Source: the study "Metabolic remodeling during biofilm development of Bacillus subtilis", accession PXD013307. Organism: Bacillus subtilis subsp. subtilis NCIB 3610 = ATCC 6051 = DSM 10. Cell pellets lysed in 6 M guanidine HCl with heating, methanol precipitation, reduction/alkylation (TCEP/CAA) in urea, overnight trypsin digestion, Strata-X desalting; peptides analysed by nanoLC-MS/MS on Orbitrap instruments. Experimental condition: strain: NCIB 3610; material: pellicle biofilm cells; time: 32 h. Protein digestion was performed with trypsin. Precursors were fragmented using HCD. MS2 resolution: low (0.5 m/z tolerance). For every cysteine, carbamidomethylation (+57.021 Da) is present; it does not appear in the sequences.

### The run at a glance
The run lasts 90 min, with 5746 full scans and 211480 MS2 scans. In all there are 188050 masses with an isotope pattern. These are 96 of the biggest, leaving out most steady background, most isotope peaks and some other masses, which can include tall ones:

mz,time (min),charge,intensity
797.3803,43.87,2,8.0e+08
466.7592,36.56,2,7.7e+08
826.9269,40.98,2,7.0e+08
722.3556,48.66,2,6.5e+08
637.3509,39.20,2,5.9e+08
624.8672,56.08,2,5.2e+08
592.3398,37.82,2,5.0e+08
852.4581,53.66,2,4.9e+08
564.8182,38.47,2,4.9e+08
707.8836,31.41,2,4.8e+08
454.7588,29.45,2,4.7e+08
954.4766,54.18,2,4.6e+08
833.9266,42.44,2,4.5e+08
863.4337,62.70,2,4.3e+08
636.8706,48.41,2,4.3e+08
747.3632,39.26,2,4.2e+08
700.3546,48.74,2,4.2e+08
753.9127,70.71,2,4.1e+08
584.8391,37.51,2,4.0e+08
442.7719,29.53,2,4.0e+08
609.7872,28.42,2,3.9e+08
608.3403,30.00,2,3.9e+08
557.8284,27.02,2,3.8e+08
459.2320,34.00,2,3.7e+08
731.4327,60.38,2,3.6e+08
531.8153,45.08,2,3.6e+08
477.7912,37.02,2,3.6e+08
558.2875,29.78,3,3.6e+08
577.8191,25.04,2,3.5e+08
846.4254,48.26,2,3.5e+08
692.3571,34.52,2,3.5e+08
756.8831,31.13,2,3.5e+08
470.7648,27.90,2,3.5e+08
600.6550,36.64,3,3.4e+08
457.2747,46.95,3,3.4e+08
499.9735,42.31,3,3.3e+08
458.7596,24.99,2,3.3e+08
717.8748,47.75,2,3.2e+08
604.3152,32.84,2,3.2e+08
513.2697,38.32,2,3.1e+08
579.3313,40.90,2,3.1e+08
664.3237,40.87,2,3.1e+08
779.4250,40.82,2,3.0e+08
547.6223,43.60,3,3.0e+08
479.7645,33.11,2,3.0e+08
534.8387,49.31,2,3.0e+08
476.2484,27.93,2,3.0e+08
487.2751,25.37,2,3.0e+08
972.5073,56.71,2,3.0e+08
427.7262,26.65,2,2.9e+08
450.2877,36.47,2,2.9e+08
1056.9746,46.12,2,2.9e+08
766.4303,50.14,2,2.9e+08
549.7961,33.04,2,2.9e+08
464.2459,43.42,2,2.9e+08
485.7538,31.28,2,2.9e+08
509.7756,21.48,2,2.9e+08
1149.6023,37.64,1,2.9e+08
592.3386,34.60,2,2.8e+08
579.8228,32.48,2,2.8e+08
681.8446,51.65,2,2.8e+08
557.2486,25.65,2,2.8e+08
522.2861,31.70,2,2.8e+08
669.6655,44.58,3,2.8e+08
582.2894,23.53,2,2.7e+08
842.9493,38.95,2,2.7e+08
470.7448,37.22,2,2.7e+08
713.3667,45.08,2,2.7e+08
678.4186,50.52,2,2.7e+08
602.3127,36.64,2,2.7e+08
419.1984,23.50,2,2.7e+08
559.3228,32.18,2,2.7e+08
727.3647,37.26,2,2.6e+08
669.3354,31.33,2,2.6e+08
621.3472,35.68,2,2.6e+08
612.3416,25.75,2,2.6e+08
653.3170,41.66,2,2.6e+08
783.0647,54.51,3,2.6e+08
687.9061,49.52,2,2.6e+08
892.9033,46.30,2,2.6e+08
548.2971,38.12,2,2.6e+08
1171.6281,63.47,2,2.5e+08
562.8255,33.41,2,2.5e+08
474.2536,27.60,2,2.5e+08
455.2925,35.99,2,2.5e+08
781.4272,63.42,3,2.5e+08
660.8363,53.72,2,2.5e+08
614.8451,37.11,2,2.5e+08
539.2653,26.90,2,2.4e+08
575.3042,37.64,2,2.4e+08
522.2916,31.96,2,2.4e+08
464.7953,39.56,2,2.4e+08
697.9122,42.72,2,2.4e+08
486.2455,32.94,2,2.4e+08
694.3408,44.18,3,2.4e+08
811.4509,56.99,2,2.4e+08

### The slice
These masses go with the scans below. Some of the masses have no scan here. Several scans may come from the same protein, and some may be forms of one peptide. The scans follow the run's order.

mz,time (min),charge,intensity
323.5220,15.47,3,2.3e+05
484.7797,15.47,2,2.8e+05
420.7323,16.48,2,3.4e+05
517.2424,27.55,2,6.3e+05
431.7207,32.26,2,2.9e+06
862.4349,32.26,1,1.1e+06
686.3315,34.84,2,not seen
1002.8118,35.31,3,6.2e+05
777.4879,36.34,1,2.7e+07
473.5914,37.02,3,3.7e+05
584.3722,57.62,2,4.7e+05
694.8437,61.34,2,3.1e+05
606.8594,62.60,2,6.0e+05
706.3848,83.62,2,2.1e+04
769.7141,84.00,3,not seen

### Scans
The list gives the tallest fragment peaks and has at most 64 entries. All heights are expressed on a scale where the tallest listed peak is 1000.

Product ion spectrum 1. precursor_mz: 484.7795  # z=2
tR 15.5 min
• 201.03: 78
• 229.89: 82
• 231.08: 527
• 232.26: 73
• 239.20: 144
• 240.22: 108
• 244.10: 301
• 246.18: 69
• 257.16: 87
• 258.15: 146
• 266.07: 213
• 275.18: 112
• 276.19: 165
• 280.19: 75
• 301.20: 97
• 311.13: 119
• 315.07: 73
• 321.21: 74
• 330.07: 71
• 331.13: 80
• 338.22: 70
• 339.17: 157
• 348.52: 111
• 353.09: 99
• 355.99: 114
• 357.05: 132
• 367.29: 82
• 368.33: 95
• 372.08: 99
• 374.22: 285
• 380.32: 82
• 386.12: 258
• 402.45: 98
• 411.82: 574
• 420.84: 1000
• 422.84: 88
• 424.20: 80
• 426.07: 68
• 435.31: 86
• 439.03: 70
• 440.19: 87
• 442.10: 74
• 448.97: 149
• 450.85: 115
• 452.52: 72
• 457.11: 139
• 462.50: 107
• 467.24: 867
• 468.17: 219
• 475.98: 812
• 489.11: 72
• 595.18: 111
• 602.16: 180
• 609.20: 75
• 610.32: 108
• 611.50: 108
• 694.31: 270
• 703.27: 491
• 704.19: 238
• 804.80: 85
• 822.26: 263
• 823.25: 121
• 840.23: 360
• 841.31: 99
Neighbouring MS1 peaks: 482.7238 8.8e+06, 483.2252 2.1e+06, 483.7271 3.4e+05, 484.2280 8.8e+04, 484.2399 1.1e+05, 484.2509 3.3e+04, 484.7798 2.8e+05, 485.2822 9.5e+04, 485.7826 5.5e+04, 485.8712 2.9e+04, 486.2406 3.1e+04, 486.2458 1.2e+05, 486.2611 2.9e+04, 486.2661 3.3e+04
Peak assignments:
275.18 y2 +QK
374.22 y3 +V
489.11 y4 +D
602.16 y5 +I
703.27 y6 +T
840.23 y7 +H
420.84 y7 2+
266.07 b2 +KH
367.29 b3 +T
595.18 b5 +ID
694.31 b6 +V
822.26 b7 +Q
339.17 a3
411.82 b7 2+ or y7-H2O 2+
475.98 prec-H2O 2+
704.19 y6 isotope
823.25 b7 isotope
841.31 y7 isotope
What it could be:
#1 KHTIDVQK (confidence 99%)
From: Uncharacterized protein YjcS (yjcS, O31641)

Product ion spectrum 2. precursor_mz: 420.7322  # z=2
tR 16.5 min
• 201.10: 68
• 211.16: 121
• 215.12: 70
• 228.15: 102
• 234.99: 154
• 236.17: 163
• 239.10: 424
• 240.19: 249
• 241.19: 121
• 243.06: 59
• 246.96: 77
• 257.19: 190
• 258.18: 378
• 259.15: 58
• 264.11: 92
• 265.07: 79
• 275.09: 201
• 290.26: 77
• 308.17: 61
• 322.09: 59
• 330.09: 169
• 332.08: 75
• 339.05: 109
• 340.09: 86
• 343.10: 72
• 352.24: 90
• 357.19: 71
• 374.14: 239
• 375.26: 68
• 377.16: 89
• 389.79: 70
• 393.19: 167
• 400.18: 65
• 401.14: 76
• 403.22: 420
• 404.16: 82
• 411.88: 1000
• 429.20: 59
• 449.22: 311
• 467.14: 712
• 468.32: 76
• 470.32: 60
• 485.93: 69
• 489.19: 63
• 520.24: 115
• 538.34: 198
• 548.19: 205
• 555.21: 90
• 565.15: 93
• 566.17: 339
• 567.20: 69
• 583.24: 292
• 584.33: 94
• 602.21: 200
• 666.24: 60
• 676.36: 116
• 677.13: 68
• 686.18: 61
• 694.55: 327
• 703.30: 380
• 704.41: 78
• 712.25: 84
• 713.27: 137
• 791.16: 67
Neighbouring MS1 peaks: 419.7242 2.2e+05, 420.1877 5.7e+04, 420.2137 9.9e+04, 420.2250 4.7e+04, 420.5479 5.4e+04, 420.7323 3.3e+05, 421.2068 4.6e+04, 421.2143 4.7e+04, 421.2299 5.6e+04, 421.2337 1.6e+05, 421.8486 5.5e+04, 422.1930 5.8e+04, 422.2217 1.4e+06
Relative to scan 1, this peptide measures about 128.09 Da lighter. Recurring here: that scan's y2, y3, y4, y5 and y6. Shifted by that mass: that scan's b3 to 239.10 (b2 here), b5 to 467.14 (b4 here), b6 to 566.17 (b5 here).
Peak assignments:
275.09 y2 +QK
374.14 y3 +V
489.19 y4 +D
602.21 y5 +I
703.30 y6 +T
239.10 b2 +HT
467.14 b4 +ID
566.17 b5 +V
357.19 y3-NH3
449.22 b4-H2O
548.19 b5-H2O
676.36 b6-H2O
211.16 a2
666.24 a6
352.24 b3 or y6 2+
411.88 prec-H2O 2+
375.26 y3 isotope
468.32 b4 isotope
567.20 b5 isotope
704.41 y6 isotope
What it could be:
#1 HTIDVQK (confidence 99%)
From: Uncharacterized protein YjcS (yjcS, O31641)

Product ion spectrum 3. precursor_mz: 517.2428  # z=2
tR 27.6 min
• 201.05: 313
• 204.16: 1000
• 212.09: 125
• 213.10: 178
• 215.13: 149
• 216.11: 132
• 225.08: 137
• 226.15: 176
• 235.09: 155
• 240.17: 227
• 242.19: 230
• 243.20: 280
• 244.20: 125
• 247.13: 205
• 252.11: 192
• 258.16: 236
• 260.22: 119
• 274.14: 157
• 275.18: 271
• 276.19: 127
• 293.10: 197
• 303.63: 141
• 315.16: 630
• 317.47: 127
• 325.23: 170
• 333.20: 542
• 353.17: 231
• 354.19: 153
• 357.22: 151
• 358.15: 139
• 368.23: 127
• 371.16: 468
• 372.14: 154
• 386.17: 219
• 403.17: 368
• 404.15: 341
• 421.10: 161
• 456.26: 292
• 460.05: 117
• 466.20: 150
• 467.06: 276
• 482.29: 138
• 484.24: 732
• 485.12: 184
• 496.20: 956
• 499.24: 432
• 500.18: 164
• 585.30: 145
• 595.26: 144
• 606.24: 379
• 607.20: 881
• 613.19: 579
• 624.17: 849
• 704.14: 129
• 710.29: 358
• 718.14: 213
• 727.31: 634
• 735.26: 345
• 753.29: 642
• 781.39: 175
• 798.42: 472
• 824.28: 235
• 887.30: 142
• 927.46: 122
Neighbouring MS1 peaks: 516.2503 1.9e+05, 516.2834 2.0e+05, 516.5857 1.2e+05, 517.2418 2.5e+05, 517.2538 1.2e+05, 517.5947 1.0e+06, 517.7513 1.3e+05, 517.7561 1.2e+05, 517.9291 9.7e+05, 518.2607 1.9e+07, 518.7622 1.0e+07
Peak assignments:
204.16 y2 +GK
275.18 y3 +A
704.14 y6 +QWD
887.30 b8
258.16 y3-NH3
What it could be:
#1 TPMQWDAGK (confidence 90%)
From: Oligo-1,6-glucosidase 1 (malL, O06994)

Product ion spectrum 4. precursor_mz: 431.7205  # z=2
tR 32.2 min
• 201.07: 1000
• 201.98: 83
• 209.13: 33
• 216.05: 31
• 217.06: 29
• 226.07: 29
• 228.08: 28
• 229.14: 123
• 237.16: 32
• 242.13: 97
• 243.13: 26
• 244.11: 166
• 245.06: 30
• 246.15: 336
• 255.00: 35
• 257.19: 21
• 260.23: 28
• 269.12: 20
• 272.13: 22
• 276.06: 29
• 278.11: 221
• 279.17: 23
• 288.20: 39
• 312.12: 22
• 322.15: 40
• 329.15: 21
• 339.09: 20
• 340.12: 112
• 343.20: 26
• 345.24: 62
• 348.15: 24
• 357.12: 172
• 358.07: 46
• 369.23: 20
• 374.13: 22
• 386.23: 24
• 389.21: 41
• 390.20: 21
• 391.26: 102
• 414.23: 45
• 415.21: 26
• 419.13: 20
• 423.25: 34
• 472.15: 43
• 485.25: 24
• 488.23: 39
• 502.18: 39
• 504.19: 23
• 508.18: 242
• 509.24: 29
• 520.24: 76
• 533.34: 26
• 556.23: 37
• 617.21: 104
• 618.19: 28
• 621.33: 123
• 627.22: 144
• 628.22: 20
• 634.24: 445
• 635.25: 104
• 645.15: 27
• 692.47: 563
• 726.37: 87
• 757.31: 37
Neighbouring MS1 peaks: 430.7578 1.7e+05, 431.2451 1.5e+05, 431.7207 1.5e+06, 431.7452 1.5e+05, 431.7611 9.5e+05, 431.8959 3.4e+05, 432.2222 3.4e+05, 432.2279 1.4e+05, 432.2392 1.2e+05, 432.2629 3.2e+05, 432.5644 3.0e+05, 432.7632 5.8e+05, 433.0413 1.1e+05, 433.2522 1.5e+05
Peak assignments:
278.11 y2 +MK
391.26 y3 +I
520.24 y4 +E
634.24 y5 +N
229.14 b2 +DL
343.20 b3 +N
472.15 b4 +E
617.21 y5-NH3
201.07 a2
618.19 y5-NH3 isotope
635.25 y5 isotope
What it could be:
#1 DLNEIMK (confidence 90%)
#2 VENMEIK (confidence 10%)
The evidence is split between these peptides.
From: Uncharacterized protein YjcS (yjcS, O31641)

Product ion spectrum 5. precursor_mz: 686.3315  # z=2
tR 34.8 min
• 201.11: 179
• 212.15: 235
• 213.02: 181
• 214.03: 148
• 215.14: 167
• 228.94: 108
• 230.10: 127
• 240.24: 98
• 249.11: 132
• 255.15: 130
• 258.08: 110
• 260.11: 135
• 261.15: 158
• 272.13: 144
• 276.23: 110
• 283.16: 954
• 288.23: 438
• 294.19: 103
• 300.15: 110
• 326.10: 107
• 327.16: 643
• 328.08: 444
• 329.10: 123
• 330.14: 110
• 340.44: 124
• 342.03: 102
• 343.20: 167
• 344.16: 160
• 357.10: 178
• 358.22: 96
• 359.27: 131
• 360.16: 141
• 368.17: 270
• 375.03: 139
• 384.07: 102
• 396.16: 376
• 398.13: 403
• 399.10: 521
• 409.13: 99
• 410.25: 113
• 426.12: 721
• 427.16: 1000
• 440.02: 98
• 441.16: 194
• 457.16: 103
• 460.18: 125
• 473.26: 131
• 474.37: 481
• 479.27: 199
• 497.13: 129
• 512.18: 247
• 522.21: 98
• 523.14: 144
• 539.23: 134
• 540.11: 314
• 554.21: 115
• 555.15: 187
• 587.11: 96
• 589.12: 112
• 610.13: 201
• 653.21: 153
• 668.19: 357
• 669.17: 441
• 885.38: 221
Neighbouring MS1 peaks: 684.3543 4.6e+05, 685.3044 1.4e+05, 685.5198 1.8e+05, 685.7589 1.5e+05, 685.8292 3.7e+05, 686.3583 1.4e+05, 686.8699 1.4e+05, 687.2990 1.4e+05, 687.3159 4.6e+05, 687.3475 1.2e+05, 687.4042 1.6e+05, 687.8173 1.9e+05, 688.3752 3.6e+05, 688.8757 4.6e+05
Peak assignments: none made
What it could be: unknown

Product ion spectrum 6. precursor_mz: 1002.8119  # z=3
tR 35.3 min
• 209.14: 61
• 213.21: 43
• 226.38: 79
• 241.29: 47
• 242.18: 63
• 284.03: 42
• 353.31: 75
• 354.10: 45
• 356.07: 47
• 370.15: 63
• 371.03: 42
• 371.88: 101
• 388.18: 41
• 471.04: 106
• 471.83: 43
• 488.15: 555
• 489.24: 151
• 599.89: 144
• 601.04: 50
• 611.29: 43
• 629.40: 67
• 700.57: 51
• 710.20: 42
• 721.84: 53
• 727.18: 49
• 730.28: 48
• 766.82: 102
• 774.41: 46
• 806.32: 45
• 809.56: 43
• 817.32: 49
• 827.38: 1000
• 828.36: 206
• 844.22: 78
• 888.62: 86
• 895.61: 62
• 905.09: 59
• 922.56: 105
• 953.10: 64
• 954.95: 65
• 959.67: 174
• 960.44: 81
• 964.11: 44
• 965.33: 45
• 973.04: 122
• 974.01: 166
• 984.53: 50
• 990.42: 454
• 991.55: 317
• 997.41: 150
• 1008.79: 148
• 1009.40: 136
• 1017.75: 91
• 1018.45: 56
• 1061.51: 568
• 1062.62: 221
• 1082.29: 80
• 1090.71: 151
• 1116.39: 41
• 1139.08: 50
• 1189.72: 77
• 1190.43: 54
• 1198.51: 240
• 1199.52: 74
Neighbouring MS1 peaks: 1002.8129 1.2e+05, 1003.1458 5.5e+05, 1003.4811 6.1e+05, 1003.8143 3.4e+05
Peak assignments:
488.15 y4
827.38 y7 +PLE
990.42 y8 +Y
1061.51 y9 +A
1198.51 y10 +H
599.89 y10 2+
888.62 y15 2+
1017.75 y17 2+ +EE
1082.29 y18 2+ +K
1189.72 y20 2+ +TN
922.56 y23 3+ +EEE
242.18 b2 +KL
629.40 b5 +EEE
844.22 b7 +TN
905.09 b15 2+
1090.71 b18 2+ +HAY
611.29 b5-H2O
1008.79 b17 2+ or y17-H2O 2+
489.24 y4 isotope
828.36 y7 isotope
991.55 y8 isotope
1062.62 y9 isotope
1199.52 y10 isotope
What it could be:
#1 KLEEETNKEEGCITFHAYPLEPSER (confidence 99%)
From: Uncharacterized protein YjcS (yjcS, O31641)

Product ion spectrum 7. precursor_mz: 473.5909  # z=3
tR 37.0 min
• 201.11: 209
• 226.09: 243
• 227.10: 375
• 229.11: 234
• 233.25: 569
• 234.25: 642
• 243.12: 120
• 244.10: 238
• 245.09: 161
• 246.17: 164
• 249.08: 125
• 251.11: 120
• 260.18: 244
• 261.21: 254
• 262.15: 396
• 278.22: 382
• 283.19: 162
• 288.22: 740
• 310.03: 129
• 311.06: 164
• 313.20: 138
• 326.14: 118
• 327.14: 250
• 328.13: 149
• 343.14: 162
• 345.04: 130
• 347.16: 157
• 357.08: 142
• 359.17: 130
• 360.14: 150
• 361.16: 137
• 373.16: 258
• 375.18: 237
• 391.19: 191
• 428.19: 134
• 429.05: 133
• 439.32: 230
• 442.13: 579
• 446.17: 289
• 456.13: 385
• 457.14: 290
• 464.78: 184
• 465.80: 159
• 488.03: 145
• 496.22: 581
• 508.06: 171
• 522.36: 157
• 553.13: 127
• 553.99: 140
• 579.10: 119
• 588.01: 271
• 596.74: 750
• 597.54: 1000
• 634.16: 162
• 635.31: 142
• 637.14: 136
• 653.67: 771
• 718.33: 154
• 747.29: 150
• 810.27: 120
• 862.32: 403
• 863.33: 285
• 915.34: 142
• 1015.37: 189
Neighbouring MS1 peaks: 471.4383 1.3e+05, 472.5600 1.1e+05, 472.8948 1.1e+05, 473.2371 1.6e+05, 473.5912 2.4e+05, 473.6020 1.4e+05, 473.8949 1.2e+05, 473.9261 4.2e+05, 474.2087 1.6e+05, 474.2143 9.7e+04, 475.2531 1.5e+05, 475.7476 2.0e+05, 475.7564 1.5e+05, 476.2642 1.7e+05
Compared with scan 4, the neutral mass is about 556.32 Da heavier. The peaks in common include scan 4's y2, y3 and y5.
Peak assignments:
278.22 y2 +MK
391.19 y3 +I
634.16 y5 +NE
747.29 y6 +L
862.32 y7 +D
496.22 y8 2+ +K
553.13 y9 2+ +D
596.74 y10 2+ +S
653.67 y11 2+ +I
227.10 b2 +II
637.14 b11 2+
373.16 y3-H2O
863.33 y7 isotope
What it could be:
#1 IISDKDLNEIMK (confidence 99%)
From: Uncharacterized protein YjcS (yjcS, O31641)

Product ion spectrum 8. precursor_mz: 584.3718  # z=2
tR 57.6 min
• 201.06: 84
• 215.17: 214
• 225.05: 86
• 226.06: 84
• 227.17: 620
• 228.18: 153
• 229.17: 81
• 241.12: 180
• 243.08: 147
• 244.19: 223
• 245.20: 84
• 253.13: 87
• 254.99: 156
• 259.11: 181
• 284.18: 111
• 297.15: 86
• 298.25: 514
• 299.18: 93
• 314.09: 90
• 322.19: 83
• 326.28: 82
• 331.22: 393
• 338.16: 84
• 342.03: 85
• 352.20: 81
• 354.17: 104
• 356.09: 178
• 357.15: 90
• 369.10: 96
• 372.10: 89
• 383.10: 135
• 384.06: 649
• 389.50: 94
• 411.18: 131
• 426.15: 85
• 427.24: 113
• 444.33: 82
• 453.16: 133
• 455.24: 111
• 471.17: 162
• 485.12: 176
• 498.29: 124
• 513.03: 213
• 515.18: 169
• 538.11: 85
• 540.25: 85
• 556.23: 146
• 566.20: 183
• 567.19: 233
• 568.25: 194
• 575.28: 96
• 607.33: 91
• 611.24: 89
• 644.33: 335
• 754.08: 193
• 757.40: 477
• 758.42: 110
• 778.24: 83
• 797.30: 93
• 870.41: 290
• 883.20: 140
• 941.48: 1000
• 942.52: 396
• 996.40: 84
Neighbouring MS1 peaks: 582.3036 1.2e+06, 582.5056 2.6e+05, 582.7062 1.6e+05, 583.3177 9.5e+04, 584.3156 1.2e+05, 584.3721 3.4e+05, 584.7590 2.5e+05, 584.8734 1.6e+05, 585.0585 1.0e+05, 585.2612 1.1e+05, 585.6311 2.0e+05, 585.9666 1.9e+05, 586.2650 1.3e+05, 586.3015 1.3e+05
Peak assignments:
244.19 y2 +PK
331.22 y3 +S
444.33 y4 +I
515.18 y5 +A
644.33 y6 +E
757.40 y7 +L
870.41 y8 +L
941.48 y9 +A
227.17 b2 +LI
298.25 b3 +A
411.18 b4 +L
498.29 y5-NH3
575.28 prec-H2O 2+
758.42 y7 isotope
942.52 y9 isotope
What it could be:
#1 LIALLEAISPK (confidence 99%)
From: Replicative helicase loading/DNA remodeling protein DnaB (dnaB, P07908)

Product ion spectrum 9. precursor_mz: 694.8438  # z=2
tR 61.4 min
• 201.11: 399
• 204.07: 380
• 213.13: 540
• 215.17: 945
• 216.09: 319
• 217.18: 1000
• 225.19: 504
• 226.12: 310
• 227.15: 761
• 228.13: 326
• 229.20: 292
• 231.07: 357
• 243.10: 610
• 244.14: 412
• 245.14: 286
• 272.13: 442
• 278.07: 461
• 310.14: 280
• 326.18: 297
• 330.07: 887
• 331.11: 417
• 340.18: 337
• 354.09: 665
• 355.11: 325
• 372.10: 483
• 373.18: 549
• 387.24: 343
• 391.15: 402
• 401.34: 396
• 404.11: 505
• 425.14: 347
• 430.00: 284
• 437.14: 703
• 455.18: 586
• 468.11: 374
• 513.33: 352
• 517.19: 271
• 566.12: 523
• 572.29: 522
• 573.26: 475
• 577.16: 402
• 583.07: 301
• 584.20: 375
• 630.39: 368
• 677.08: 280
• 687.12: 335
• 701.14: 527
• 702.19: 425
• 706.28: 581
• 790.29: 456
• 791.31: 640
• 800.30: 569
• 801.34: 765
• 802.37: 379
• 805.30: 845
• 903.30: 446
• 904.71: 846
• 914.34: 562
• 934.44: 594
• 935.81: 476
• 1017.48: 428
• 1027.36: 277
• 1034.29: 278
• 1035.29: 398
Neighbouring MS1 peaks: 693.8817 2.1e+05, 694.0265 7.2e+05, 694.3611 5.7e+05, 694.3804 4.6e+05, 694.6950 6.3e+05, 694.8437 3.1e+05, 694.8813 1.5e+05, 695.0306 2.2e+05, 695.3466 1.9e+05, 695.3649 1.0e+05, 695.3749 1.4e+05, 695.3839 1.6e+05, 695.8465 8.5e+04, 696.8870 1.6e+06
Peak assignments:
278.07 y2 +MK
391.15 y3 +L
577.16 y4 +W
706.28 y5 +E
805.30 y6 +V
934.44 y7 +E
354.09 b3 +(-17.03)-QEL
455.18 b4 +T
584.20 b5 +E
373.18 y3-H2O
437.14 b4-H2O
326.18 a3
What it could be:
#1 (-17.03)-QELTEVEWLMK (confidence 99%)
From: Uncharacterized protein YjcS (yjcS, O31641)

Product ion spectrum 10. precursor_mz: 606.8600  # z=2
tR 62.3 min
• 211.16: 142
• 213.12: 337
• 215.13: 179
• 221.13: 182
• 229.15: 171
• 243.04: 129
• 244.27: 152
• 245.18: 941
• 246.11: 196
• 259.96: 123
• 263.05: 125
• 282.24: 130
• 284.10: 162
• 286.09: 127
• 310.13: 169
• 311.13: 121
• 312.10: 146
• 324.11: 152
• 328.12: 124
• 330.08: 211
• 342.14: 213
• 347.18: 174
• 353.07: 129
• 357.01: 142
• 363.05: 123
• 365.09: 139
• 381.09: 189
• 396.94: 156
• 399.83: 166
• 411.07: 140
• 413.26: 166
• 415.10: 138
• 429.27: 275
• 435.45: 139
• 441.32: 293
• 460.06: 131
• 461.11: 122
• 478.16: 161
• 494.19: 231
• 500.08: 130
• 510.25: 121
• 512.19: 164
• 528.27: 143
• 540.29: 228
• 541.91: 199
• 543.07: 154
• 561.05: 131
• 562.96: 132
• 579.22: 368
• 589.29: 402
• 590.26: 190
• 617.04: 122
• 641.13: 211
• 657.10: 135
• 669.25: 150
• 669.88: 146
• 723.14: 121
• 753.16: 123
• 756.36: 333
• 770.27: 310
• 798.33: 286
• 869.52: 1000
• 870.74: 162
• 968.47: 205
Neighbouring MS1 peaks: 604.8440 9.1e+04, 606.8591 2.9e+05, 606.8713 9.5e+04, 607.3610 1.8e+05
Peak assignments: none made
What it could be: no confident match

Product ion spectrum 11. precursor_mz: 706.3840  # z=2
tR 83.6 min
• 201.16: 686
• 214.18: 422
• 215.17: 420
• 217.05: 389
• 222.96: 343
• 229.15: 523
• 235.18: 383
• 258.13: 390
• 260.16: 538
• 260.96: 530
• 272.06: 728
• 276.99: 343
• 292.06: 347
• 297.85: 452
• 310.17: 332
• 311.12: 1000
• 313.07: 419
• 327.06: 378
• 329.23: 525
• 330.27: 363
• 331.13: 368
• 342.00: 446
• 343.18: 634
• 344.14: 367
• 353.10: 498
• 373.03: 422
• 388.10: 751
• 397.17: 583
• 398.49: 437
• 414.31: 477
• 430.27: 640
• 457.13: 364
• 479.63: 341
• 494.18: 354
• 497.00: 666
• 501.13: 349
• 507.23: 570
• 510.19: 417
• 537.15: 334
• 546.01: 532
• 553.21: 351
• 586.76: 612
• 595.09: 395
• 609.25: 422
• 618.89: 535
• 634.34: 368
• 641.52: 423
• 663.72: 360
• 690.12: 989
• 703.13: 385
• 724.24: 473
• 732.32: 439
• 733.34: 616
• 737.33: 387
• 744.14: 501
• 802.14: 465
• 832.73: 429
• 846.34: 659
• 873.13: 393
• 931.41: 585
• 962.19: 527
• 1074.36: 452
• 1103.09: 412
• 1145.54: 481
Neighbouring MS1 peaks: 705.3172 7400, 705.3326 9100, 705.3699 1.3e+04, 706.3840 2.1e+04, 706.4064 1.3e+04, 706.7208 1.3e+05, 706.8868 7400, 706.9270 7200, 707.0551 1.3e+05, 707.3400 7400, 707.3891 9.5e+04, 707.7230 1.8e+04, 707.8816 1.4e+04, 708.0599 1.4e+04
Peak assignments: none made
What it could be: no confident match

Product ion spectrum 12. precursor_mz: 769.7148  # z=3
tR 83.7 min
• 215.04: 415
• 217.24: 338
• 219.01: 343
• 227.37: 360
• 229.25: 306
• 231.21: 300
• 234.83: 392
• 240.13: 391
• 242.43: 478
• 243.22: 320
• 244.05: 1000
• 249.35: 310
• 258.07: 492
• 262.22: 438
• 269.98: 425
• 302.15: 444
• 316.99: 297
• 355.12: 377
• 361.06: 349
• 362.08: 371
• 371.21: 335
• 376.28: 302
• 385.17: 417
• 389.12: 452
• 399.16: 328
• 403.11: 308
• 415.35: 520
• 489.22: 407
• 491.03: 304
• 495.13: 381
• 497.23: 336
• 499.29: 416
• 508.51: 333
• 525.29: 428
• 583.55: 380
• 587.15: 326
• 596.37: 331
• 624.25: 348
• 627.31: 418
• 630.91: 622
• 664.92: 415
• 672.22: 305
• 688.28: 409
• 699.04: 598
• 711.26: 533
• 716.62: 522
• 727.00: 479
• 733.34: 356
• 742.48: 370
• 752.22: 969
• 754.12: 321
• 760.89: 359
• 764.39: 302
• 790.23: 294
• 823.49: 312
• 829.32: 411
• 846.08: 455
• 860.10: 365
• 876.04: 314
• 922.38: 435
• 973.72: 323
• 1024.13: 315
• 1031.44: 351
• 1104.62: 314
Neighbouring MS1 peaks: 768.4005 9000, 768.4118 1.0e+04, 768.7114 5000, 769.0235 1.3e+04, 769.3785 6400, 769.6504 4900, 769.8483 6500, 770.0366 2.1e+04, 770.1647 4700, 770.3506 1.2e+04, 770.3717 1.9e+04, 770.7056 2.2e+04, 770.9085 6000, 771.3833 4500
Peak assignments: none made
What it could be: none found

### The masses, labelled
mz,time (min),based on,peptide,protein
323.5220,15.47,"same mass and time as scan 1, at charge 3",KHTIDVQK,yjcS
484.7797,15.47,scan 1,KHTIDVQK,yjcS
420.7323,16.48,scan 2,HTIDVQK,yjcS
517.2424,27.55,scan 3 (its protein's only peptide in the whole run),TPMQWDAGK,malL (rests on one peptide)
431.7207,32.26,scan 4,DLNEIMK,yjcS
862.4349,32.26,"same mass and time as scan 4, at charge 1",DLNEIMK,yjcS
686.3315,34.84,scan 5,no label,-
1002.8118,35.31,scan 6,KLEEETNKEEGCITFHAYPLEPSER,yjcS
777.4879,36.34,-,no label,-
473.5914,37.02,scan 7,IISDKDLNEIMK,yjcS
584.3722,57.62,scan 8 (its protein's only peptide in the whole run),LIALLEAISPK,dnaB (rests on one peptide)
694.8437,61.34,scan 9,(-17.03)-QELTEVEWLMK,yjcS
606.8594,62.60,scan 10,no label,-
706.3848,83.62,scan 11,no label,-
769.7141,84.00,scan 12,no label,-

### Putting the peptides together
- Scans 1, 2, 4, 6, 7 and 9: 6 peptides of Uncharacterized protein YjcS (yjcS, O31641). These scans cover residues 22-33, 37-61 and 82-100 of its 105 residues.